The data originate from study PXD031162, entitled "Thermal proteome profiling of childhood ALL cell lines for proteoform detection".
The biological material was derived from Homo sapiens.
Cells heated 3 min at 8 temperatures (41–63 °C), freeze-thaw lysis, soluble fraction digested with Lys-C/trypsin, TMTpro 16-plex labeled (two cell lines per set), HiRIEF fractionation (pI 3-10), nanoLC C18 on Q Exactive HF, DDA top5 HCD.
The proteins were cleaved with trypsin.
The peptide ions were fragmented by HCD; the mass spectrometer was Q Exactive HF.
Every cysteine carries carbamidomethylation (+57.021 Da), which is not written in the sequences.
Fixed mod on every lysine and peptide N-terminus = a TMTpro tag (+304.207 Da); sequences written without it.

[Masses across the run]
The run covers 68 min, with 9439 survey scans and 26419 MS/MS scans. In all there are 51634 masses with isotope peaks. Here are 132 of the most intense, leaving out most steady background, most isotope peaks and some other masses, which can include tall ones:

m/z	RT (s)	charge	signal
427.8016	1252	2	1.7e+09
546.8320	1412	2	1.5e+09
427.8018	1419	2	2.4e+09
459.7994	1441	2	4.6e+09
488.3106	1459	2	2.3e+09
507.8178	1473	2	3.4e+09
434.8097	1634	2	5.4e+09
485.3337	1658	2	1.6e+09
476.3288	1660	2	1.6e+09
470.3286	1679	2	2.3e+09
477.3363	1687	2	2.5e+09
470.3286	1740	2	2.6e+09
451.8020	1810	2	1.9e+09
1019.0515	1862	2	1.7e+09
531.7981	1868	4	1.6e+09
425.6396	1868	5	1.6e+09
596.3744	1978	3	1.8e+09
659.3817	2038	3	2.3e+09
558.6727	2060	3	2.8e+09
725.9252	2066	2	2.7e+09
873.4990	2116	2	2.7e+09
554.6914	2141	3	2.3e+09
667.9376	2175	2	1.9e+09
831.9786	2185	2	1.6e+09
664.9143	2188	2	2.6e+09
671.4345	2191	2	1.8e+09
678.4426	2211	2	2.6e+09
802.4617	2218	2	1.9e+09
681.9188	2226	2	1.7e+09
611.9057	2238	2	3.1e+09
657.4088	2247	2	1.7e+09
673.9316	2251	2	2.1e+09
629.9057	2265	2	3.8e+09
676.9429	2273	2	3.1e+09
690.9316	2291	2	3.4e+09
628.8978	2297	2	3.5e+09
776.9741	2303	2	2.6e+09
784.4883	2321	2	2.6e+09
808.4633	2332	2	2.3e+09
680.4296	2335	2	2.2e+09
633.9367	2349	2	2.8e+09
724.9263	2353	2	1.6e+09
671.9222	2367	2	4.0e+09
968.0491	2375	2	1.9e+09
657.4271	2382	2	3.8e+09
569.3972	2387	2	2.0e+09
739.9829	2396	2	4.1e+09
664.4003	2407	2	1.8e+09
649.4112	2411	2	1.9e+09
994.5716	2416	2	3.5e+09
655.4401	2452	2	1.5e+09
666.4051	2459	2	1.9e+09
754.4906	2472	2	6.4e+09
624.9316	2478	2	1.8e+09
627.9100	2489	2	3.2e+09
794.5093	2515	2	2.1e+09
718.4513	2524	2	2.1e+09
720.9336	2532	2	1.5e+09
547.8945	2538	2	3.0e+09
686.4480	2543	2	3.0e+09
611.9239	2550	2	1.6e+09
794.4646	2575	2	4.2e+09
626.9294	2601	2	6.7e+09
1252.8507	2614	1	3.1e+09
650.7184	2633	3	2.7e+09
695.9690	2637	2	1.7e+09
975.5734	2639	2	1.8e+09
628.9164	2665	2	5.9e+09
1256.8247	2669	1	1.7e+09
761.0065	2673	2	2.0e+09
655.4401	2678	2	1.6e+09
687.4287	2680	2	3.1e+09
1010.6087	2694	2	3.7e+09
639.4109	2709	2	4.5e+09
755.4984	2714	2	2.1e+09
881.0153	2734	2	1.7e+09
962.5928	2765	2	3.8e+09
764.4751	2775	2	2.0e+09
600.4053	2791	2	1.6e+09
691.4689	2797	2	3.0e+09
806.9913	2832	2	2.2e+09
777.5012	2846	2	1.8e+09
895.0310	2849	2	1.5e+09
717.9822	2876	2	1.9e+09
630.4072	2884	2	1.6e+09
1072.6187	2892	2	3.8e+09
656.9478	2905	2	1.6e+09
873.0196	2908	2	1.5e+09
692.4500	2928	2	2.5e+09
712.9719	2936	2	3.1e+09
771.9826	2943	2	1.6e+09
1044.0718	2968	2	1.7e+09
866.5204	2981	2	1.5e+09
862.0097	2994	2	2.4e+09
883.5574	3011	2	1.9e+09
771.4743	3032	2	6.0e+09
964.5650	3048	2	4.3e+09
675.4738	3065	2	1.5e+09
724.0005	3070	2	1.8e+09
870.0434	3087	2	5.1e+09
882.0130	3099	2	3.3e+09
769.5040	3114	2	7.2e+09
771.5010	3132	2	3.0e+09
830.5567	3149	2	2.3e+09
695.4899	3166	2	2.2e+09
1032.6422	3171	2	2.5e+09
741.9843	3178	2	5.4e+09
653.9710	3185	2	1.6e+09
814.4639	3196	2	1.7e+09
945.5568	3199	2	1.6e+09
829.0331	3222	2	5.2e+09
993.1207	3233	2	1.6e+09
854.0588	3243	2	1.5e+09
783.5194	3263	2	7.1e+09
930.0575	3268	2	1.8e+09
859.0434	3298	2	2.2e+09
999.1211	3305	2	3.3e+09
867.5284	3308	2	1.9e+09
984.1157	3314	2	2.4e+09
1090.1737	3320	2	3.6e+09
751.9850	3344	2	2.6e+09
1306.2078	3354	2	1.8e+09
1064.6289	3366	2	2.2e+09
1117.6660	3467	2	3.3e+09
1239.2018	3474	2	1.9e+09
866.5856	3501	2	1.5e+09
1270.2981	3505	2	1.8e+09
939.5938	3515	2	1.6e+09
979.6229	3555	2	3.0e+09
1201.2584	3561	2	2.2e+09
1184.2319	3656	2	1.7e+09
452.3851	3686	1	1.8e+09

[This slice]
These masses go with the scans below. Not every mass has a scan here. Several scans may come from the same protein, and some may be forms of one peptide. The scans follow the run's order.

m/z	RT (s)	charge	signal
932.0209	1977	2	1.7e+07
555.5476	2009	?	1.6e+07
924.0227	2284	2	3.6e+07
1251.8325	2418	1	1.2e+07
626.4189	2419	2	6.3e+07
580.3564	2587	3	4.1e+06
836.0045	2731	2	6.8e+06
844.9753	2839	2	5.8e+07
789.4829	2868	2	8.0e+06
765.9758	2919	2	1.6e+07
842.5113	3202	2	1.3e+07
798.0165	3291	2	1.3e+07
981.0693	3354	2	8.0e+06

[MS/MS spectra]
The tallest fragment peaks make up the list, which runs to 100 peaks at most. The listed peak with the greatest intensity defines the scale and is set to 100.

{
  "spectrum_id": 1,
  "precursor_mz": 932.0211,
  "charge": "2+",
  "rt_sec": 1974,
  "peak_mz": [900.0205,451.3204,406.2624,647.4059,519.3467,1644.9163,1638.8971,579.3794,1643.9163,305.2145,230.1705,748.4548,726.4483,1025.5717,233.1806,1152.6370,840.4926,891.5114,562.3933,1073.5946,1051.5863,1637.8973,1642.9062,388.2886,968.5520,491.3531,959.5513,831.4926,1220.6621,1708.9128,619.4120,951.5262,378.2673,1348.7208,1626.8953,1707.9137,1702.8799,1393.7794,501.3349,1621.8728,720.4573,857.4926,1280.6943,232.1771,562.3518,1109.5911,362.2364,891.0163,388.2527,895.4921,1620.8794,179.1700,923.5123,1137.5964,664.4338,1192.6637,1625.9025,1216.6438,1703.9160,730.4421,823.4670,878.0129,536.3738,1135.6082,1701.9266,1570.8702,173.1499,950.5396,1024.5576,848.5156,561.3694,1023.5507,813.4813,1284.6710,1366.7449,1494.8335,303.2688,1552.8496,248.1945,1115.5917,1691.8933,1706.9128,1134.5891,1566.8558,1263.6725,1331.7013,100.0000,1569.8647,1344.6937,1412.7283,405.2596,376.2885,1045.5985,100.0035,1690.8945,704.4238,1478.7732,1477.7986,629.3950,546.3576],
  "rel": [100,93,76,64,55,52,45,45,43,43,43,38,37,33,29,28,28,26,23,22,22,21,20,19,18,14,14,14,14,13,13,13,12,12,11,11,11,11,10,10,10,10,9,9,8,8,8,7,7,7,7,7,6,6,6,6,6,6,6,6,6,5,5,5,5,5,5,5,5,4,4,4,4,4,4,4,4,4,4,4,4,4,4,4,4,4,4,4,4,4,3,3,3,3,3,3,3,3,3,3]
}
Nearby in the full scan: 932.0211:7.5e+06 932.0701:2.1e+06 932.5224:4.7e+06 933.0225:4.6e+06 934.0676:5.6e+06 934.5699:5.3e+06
What each peak is:
- 451.3204: y1 +K
- 579.3794: y2 +Q
- 726.4483: y3 +F
- 840.4926: y4 +N
- 968.5520: y5 +Q
- 1115.5917: y6 +M[Oxidation]
- 1216.6438: y7 +T
- 1344.6937: y8 +Q
- 406.2624: b1 +T
- 519.3467: b2 +L
- 647.4059: b3 +Q
- 748.4548: b4 +T
- 895.4921: b5 +M[Oxidation]
- 1023.5507: b6 +Q
- 1137.5964: b7 +N
- 1284.6710: b8 +F
- 1412.7283: b9 +Q
- 561.3694: y2-H2O
- 562.3518: y2-NH3
- 823.4670: y4-NH3
- 951.5262: y5-NH3
- 1051.5863: y6-CH4SO
- 1152.6370: y7-CH4SO
- 1280.6943: y8-CH4SO
- 1393.7794: y9-CH4SO
- 501.3349: b2-H2O
- 629.3950: b3-H2O
- 730.4421: b4-H2O
- 831.4926: b5-CH4SO
- 959.5513: b6-CH4SO
- 1073.5946: b7-CH4SO
- 1220.6621: b8-CH4SO
- 1348.7208: b9-CH4SO
- 378.2673: a1
- 491.3531: a2
- 619.4120: a3
- 720.4573: a4
- 1109.5911: a7
- 900.0205: precursor-CH4SO(2+)
- 923.5123: precursor-NH3(2+)
- 305.2145: tag ion
- 1024.5576: b6 M+1
Possible peptides:
#1 TLQTM[Oxidation]QNFQK: near certain, 99%

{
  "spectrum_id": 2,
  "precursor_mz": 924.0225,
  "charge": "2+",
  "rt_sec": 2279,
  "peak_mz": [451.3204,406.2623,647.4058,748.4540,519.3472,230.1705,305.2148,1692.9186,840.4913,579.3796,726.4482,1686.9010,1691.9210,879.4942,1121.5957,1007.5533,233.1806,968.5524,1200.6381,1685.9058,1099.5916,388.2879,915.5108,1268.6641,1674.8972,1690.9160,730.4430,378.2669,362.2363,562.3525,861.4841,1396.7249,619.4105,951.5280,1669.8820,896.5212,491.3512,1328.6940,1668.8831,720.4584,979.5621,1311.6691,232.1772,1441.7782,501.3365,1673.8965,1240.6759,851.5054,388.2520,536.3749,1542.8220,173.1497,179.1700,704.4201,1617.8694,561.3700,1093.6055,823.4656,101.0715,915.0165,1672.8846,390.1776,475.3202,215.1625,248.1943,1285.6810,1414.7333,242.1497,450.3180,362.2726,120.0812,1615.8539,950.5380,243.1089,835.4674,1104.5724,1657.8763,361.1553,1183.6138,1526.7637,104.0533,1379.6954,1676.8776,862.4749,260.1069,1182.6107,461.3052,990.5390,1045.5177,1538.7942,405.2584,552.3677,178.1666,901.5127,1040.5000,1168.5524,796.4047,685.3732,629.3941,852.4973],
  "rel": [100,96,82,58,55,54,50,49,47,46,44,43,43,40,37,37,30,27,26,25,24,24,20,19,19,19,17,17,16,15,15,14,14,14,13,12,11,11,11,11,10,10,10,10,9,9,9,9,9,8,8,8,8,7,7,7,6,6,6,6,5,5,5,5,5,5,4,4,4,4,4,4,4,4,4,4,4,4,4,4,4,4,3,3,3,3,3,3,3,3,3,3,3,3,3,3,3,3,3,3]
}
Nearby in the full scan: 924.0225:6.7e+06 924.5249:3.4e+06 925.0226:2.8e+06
Compared with scan 1, the neutral mass is about 16.00 Da lighter. Recurring here: scan 1's b2, b3, b4, y1, y2, y3, y4 and y5. Moved by the same mass: that scan's b5 to 879.4942, b6 to 1007.5533, b7 to 1121.5957, b8 to 1268.6641, b9 to 1396.7249.
What each peak is:
- 451.3204: y1 +K
- 579.3796: y2 +Q
- 726.4482: y3 +F
- 840.4913: y4 +N
- 968.5524: y5 +Q
- 1099.5916: y6 +M
- 1200.6381: y7 +T
- 1328.6940: y8 +Q
- 1441.7782: y9 +L
- 406.2623: b1 +T
- 519.3472: b2 +L
- 647.4058: b3 +Q
- 748.4540: b4 +T
- 879.4942: b5 +M
- 1007.5533: b6 +Q
- 1121.5957: b7 +N
- 1268.6641: b8 +F
- 1396.7249: b9 +Q
- 561.3700: y2-H2O
- 562.3525: y2-NH3
- 823.4656: y4-NH3
- 951.5280: y5-NH3
- 1183.6138: y7-NH3
- 1311.6691: y8-NH3
- 501.3365: b2-H2O
- 629.3941: b3-H2O
- 730.4430: b4-H2O
- 861.4841: b5-H2O
- 862.4749: b5-NH3
- 1104.5724: b7-NH3
- 1379.6954: b9-NH3
- 378.2669: a1
- 491.3512: a2
- 619.4105: a3
- 720.4584: a4
- 851.5054: a5
- 979.5621: a6
- 1093.6055: a7
- 1240.6759: a8
- 915.0165: precursor-H2O(2+)
- 915.5108: precursor-NH3(2+)
- 242.1497: internal LQ
- 243.1089: internal QN
- 260.1069: internal MQ
- 361.1553: internal QTM
- 390.1776: internal QNF
- 101.0715: immonium Q
- 104.0533: immonium M
- 120.0812: immonium F
- 305.2148: tag ion
Possible peptides:
#1 TLQTMQNFQK: near certain, 99%

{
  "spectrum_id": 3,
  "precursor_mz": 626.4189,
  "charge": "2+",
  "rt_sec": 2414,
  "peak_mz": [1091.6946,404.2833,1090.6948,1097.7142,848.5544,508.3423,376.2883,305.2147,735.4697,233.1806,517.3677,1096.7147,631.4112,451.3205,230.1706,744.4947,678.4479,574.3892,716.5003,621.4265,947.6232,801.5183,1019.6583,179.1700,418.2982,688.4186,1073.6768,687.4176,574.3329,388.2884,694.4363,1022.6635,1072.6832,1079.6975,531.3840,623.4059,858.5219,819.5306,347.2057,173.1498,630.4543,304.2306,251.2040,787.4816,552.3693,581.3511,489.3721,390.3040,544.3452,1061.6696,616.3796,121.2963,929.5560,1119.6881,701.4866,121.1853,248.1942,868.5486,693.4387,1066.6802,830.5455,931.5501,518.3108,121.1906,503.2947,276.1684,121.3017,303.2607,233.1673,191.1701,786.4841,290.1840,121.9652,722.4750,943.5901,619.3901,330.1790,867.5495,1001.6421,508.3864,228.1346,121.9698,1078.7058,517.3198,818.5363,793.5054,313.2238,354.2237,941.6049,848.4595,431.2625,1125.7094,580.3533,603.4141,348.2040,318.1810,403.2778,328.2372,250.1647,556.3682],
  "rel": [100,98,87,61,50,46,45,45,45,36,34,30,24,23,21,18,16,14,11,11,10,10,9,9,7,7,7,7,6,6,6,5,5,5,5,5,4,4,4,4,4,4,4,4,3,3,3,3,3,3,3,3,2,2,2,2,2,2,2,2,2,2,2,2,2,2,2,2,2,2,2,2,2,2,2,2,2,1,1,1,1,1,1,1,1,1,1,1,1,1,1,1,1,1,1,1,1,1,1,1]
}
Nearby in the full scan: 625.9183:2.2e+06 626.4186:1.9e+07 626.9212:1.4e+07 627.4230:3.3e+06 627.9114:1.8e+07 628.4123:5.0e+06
What each peak is:
- 451.3205: y1 +K
- 508.3423: y2 +G
- 621.4265: y3 +L
- 678.4479: y4 +G
- 735.4697: y5 +G
- 848.5544: y6 +L
- 404.2833: b1 +V
- 517.3677: b2 +L
- 574.3892: b3 +G
- 631.4112: b4 +G
- 744.4947: b5 +L
- 801.5183: b6 +G
- 603.4141: y3-H2O
- 376.2883: a1
- 489.3721: a2
- 716.5003: a5
- 228.1346: internal LGG
- 305.2147: tag ion
Possible peptides:
#1 VLGGLGK: near certain, 99%

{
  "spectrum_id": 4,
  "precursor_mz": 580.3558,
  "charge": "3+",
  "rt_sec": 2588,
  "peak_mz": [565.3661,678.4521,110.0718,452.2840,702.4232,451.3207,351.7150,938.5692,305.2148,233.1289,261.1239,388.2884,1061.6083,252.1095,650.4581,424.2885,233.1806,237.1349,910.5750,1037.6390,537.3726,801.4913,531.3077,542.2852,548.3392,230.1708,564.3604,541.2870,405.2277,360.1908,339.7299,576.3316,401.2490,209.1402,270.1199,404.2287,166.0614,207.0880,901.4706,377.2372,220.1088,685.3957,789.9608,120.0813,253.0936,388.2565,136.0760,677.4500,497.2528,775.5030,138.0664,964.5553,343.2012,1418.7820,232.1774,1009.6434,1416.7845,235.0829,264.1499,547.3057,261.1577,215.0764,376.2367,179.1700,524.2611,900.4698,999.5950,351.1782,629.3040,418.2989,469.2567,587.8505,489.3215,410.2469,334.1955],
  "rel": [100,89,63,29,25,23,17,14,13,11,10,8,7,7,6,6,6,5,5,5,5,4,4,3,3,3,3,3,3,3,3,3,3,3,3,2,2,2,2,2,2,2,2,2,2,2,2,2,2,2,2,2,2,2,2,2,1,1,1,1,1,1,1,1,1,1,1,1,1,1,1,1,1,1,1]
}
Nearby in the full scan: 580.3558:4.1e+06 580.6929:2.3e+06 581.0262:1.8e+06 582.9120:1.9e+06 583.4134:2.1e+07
What each peak is:
- 451.3207: y1 +K
- 702.4232: y3 +HN
- 351.7150: y3(2+)
- 801.4913: y4 +V
- 401.2490: y4(2+)
- 964.5553: y5 +Y
- 1061.6083: y6 +P
- 531.3077: y6(2+)
- 452.2840: b1 +F
- 565.3661: b2 +L
- 678.4521: b3 +L
- 775.5030: b4 +P
- 938.5692: b5 +Y
- 1037.6390: b6 +V
- 587.8505: b7(2+) +H
- 548.3392: y2-NH3
- 685.3957: y3-NH3
- 343.2012: y3-NH3(2+)
- 424.2885: a1
- 537.3726: a2
- 650.4581: a3
- 910.5750: a5
- 1009.6434: a6
- 209.1402: internal VH-CO
- 233.1289: internal PY-CO
- 237.1349: internal VH
- 252.1095: internal HN
- 261.1239: internal PY
- 351.1782: internal VHN
- 360.1908: internal PYV
- 497.2528: internal PYVH
- 110.0718: immonium H
- 120.0813: immonium F
- 136.0760: immonium Y
- 305.2148: tag ion
Possible peptides:
#1 FLLPYVHNK: near certain, 99%

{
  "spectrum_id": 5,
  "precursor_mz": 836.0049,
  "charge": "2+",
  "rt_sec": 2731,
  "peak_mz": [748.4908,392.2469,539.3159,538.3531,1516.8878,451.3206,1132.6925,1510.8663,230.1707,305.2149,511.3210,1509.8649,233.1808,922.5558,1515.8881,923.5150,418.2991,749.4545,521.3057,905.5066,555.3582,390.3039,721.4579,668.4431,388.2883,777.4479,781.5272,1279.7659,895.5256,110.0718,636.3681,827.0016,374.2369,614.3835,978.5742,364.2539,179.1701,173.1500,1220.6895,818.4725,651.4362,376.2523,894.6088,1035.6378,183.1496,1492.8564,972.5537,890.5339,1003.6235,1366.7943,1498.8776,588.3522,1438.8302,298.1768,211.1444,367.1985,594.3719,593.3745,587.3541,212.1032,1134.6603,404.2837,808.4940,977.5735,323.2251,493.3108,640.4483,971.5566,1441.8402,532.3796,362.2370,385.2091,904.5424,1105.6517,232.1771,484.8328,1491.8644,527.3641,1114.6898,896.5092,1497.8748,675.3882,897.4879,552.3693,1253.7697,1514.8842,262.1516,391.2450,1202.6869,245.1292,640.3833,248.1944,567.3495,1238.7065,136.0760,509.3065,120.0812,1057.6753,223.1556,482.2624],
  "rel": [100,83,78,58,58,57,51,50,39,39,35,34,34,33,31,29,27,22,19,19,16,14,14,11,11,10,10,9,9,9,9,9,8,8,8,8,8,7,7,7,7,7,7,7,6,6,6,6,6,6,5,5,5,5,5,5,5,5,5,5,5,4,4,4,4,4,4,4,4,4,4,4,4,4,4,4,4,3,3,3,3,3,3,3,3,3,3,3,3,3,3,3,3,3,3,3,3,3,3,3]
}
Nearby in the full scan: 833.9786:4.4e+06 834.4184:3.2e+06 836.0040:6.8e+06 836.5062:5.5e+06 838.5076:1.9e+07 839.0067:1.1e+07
What each peak is:
- 451.3206: y1 +K
- 538.3531: y2 +S
- 651.4362: y3 +I
- 748.4908: y4 +P
- 922.5558: y6 +SS
- 1035.6378: y7 +L
- 1132.6925: y8 +P
- 1279.7659: y9 +F
- 640.3833: y9(2+)
- 392.2469: b1 +S
- 539.3159: b2 +F
- 636.3681: b3 +P
- 749.4545: b4 +L
- 923.5150: b6 +SS
- 1220.6895: b9 +PIS
- 904.5424: y6-H2O
- 1114.6898: y8-H2O
- 521.3057: b2-H2O
- 818.4725: b5-H2O
- 905.5066: b6-H2O
- 1202.6869: b9-H2O
- 364.2539: a1
- 511.3210: a2
- 721.4579: a4
- 895.5256: a6
- 827.0016: precursor-H2O(2+)
- 183.1496: internal PL-CO
- 211.1444: internal PL
- 245.1292: internal FP
- 298.1768: internal PLS
- 385.2091: internal PLSS
- 482.2624: internal PLSSP
- 120.0812: immonium F
- 305.2149: tag ion
Possible peptides:
#1 SFPLSSPISK: near certain, 99%

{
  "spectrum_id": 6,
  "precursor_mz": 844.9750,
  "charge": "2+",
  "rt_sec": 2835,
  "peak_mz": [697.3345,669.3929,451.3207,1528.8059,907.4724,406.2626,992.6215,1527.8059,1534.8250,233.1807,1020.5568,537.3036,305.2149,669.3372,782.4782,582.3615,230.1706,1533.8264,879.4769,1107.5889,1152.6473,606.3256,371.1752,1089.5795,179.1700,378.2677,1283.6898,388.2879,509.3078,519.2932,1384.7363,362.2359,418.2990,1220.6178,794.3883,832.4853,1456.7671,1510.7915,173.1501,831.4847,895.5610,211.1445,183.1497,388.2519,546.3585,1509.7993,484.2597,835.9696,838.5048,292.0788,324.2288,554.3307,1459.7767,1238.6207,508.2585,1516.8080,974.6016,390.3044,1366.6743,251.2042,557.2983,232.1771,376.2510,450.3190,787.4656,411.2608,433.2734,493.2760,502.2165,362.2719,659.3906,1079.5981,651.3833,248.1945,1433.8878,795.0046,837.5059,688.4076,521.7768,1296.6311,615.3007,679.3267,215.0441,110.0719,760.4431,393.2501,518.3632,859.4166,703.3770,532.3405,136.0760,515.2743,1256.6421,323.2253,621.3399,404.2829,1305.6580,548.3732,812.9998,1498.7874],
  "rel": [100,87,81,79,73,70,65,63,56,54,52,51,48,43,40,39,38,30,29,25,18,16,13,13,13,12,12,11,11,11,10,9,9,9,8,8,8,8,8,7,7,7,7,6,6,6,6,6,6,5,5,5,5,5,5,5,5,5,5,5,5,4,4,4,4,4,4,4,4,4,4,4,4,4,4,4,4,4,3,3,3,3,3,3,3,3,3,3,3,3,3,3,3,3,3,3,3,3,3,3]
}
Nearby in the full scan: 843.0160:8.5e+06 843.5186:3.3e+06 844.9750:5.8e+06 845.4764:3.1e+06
What each peak is:
- 451.3207: y1 +K
- 582.3615: y2 +M
- 669.3929: y3 +S
- 782.4782: y4 +L
- 895.5610: y5 +L
- 992.6215: y6 +P
- 1152.6473: y7 +C
- 1283.6898: y8 +M
- 406.2626: b1 +T
- 537.3036: b2 +M
- 697.3345: b3 +C
- 794.3883: b4 +P
- 907.4724: b5 +L
- 1020.5568: b6 +L
- 1107.5889: b7 +S
- 1238.6207: b8 +M
- 651.3833: y3-H2O
- 974.6016: y6-H2O
- 519.2932: b2-H2O
- 679.3267: b3-H2O
- 1089.5795: b7-H2O
- 1220.6178: b8-H2O
- 378.2677: a1
- 509.3078: a2
- 669.3372: a3
- 879.4769: a5
- 1079.5981: a7
- 835.9696: precursor-H2O(2+)
- 183.1497: internal PL-CO
- 211.1445: internal PL
- 292.0788: internal MC
- 324.2288: internal PLL
- 371.1752: internal CPL
- 411.2608: internal PLLS
- 484.2597: internal CPLL
- 502.2165: internal MCPL
- 305.2149: tag ion
Possible peptides:
#1 TMCPLLSMK: near certain, 99%

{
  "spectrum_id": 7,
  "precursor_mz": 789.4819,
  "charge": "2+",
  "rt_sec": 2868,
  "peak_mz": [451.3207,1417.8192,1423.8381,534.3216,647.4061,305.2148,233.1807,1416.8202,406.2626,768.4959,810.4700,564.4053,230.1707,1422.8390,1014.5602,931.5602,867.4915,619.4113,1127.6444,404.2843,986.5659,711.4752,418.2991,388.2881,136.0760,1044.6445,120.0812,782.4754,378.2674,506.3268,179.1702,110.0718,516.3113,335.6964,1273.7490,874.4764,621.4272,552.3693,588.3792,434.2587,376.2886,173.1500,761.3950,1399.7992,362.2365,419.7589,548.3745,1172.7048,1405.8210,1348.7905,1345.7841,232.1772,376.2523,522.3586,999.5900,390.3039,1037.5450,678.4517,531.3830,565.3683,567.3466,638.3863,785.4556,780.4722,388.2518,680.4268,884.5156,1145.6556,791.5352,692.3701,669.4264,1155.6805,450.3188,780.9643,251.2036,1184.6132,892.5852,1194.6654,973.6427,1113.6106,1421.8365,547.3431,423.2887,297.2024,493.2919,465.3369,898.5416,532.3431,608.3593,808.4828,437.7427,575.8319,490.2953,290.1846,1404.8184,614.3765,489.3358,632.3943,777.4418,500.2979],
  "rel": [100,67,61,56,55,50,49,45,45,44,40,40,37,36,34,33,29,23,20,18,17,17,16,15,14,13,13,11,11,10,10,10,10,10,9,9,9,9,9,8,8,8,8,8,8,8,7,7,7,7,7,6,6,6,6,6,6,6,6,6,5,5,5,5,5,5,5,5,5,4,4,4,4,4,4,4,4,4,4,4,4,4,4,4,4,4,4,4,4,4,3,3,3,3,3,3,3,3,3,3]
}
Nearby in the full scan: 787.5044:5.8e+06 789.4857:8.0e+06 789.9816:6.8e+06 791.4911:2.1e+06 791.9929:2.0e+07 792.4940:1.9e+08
What each peak is:
- 451.3207: y1 +K
- 564.4053: y2 +L
- 711.4752: y3 +F
- 768.4959: y4 +G
- 931.5602: y5 +Y
- 1044.6445: y6 +L
- 1172.7048: y7 +Q
- 406.2626: b1 +T
- 534.3216: b2 +Q
- 647.4061: b3 +L
- 810.4700: b4 +Y
- 867.4915: b5 +G
- 1014.5602: b6 +F
- 1127.6444: b7 +L
- 1155.6805: y7-NH3
- 516.3113: b2-H2O
- 378.2674: a1
- 506.3268: a2
- 619.4113: a3
- 782.4754: a4
- 986.5659: a6
- 780.4722: precursor-H2O(2+)
- 780.9643: precursor-NH3(2+)
- 120.0812: immonium F
- 136.0760: immonium Y
- 305.2148: tag ion
Possible peptides:
#1 TQLYGFLK: near certain, 99%

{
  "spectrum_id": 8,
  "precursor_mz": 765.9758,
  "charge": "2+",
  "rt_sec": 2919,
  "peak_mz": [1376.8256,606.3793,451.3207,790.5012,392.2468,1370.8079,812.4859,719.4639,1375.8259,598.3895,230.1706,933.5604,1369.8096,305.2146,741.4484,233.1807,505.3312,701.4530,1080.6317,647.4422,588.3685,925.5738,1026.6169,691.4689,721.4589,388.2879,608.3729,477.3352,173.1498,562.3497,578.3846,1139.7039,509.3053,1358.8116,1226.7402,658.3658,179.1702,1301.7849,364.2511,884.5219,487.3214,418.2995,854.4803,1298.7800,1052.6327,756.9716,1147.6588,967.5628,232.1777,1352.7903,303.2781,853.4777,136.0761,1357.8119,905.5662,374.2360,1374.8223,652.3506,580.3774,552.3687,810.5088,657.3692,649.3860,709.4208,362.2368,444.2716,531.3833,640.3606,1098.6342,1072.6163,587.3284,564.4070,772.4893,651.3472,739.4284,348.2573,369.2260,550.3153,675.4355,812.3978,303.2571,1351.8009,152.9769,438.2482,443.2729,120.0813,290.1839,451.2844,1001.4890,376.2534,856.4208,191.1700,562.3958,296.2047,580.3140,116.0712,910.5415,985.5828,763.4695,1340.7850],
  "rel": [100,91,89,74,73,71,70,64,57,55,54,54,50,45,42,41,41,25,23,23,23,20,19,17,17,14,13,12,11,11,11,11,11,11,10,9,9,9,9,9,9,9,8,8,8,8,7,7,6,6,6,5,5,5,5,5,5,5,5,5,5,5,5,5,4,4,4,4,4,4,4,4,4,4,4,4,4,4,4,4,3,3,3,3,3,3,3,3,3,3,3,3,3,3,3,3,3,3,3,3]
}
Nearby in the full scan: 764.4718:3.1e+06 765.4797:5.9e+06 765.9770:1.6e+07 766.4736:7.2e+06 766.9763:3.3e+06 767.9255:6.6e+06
What each peak is:
- 451.3207: y1 +K
- 598.3895: y2 +F
- 741.4484: y3 +E[Methyl]
- 812.4859: y4 +A
- 925.5738: y5 +I
- 1026.6169: y6 +T
- 1139.7039: y7 +L
- 392.2468: b1 +S
- 505.3312: b2 +L
- 606.3793: b3 +T
- 719.4639: b4 +I
- 790.5012: b5 +A
- 933.5604: b6 +E[Methyl]
- 1080.6317: b7 +F
- 580.3774: y2-H2O
- 487.3214: b2-H2O
- 588.3685: b3-H2O
- 701.4530: b4-H2O
- 772.4893: b5-H2O
- 364.2511: a1
- 477.3352: a2
- 578.3846: a3
- 691.4689: a4
- 905.5662: a6
- 1052.6327: a7
- 756.9716: precursor-H2O(2+)
- 120.0813: immonium F
- 305.2146: tag ion
Possible peptides:
#1 SLTIAE[Methyl]FK: very likely, 90%

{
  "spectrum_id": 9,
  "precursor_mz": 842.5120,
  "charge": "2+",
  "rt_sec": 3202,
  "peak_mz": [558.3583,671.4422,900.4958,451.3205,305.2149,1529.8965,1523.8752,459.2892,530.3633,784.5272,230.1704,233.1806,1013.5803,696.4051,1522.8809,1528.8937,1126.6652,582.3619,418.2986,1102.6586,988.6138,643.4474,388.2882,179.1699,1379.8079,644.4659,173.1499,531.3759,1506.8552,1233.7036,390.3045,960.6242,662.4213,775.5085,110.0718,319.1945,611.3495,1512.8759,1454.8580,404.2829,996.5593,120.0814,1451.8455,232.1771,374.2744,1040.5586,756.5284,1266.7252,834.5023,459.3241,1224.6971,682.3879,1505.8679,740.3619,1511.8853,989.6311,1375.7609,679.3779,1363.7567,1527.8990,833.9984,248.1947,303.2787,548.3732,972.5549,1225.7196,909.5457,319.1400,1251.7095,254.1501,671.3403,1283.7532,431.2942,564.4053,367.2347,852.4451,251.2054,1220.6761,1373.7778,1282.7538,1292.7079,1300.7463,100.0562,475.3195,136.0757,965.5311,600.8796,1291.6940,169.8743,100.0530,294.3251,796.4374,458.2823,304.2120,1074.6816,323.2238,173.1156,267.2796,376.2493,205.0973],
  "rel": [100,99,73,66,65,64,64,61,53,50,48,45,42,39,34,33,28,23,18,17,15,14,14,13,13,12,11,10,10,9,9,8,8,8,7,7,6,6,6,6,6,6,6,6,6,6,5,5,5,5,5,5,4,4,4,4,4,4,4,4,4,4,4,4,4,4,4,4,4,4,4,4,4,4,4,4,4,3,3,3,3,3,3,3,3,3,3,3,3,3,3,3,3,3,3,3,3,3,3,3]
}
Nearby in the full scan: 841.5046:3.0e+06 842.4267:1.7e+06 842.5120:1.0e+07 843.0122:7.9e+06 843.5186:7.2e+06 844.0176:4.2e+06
What each peak is:
- 451.3205: y1 +K
- 582.3619: y2 +M
- 696.4051: y3 +N
- 900.4958: y5 +GF
- 1013.5803: y6 +L
- 1126.6652: y7 +L
- 1282.7538: y9 +GV
- 459.2892: b2 +PG
- 558.3583: b3 +V
- 671.4422: b4 +L
- 784.5272: b5 +L
- 988.6138: b7 +GF
- 1102.6586: b8 +N
- 1233.7036: b9 +M
- 679.3779: y3-NH3
- 996.5593: y6-NH3
- 374.2744: a1
- 431.2942: a2
- 530.3633: a3
- 643.4474: a4
- 756.5284: a5
- 960.6242: a7
- 833.9984: precursor-NH3(2+)
- 205.0973: internal GF
- 319.1400: internal GFN
- 120.0814: immonium F
- 305.2149: tag ion
- 834.5023: precursor-NH3(2+) M+1
- 1283.7532: y9 M+1
Possible peptides:
#1 PGVLLGFNMK: near certain, 99%

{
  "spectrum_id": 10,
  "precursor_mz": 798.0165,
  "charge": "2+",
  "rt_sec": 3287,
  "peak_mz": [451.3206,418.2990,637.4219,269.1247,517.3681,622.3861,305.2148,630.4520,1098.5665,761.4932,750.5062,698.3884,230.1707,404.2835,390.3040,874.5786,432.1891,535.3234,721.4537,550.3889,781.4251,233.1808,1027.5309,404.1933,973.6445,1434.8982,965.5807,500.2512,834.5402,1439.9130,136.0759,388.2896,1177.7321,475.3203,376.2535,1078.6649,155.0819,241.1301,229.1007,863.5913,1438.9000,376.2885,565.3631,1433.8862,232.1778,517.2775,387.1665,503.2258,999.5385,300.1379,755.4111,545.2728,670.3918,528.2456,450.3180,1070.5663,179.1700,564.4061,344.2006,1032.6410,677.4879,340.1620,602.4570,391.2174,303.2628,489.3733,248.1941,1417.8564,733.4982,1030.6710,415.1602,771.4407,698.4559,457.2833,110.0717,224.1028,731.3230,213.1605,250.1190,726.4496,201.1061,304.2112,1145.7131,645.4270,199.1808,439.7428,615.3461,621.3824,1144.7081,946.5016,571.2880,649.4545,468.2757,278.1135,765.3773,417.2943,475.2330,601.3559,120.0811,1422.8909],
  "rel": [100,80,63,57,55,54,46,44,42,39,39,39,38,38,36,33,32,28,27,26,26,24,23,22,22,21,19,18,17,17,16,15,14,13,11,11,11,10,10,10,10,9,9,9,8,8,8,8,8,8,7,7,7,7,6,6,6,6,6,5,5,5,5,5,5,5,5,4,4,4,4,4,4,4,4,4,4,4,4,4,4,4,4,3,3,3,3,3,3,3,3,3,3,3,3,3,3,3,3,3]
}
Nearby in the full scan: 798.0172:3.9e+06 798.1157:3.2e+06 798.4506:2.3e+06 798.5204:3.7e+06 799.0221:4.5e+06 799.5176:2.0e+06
What each peak is:
- 451.3206: y1 +K
- 565.3631: y2 +N
- 622.3861: y3 +G
- 721.4537: y4 +V
- 834.5402: y5 +L
- 965.5807: y6 +M
- 1078.6649: y7 +I
- 1177.7321: y8 +V
- 418.2990: b1 +I
- 517.3681: b2 +V
- 630.4520: b3 +I
- 761.4932: b4 +M
- 874.5786: b5 +L
- 973.6445: b6 +V
- 1030.6710: b7 +G
- 1144.7081: b8 +N
- 390.3040: a1
- 489.3733: a2
- 602.4570: a3
- 733.4982: a4
- 344.2006: internal VIM
- 457.2833: internal VIML
- 305.2148: tag ion
- 1145.7131: b8 M+1
Possible peptides:
#1 IVIMLVGNK: near certain, 99%

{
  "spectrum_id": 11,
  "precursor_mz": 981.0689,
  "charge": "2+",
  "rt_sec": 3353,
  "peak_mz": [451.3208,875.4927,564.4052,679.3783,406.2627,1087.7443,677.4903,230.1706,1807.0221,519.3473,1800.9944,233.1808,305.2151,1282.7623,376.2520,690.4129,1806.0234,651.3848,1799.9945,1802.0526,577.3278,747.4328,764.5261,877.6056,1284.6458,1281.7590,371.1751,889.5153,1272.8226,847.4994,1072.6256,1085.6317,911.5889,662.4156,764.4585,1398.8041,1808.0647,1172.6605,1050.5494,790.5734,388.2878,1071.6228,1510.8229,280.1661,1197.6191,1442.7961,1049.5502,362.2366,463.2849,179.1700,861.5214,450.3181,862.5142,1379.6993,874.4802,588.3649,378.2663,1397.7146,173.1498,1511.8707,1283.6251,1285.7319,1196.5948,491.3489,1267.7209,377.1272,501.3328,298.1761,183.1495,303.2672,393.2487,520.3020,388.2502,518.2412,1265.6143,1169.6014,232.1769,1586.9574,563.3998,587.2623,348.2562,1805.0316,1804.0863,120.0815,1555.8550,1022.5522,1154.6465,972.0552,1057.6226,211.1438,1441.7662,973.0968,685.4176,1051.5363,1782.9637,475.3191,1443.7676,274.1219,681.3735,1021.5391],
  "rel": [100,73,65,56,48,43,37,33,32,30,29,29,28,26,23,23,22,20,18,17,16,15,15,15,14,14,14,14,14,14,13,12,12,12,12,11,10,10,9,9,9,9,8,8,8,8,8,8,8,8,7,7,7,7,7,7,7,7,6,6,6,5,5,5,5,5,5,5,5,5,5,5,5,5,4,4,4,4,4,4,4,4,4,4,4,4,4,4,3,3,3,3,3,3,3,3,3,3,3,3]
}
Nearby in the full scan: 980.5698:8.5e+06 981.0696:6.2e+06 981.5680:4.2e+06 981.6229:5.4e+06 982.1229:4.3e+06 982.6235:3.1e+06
What each peak is:
- 451.3208: y1 +K
- 564.4052: y2 +L
- 677.4903: y3 +I
- 764.5261: y4 +S
- 911.5889: y5 +F
- 1071.6228: y6 +C
- 1281.7590: y8 +PL
- 406.2627: b1 +T
- 519.3473: b2 +L
- 679.3783: b3 +C
- 889.5153: b5 +PL
- 1049.5502: b6 +C
- 501.3328: b2-H2O
- 378.2663: a1
- 491.3489: a2
- 651.3848: a3
- 861.5214: a5
- 972.0552: precursor-NH3(2+)
- 371.1751: internal LCP
- 518.2412: internal PLCF
- 120.0815: immonium F
- 305.2151: tag ion
- 1050.5494: b6 M+1
- 1072.6256: y6 M+1
- 1282.7623: y8 M+1
Possible peptides:
#1 TLCPLCFSILK at M+1: near certain, 99%

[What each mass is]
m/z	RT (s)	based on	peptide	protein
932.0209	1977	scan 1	TLQTM[Oxidation]QNFQK	CHMP2B
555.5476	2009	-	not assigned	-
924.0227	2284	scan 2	TLQTMQNFQK	CHMP2B
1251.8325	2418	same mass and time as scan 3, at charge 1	VLGGLGK	NCAPH
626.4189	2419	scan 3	VLGGLGK	NCAPH
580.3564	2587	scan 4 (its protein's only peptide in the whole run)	FLLPYVHNK	PTAR1 (rests on one peptide)
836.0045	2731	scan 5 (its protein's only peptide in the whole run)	SFPLSSPISK	MDN1 (rests on one peptide)
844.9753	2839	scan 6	TMCPLLSMK	NCAPH
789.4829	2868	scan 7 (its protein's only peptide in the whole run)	TQLYGFLK	GCC2 (rests on one peptide)
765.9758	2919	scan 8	SLTIAE[Methyl]FK	TBCB
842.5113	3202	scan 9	PGVLLGFNMK	ADNP
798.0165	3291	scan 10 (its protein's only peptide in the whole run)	IVIMLVGNK	RAB11B (or a close relative) (rests on one peptide)
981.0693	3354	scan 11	TLCPLCFSILK at M+1	ADNP

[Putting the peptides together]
- Scans 3 and 6: 2 peptides of Condensin complex subunit 2 (NCAPH, Q15003). These scans cover residues 179-185 and 416-424 of its 741 residues.
- Scans 9 and 11: 2 peptides of Activity-dependent neuroprotector homeobox protein (ADNP, Q9H2P0). These scans cover residues 622-632 and 820-829 of its 1102 residues.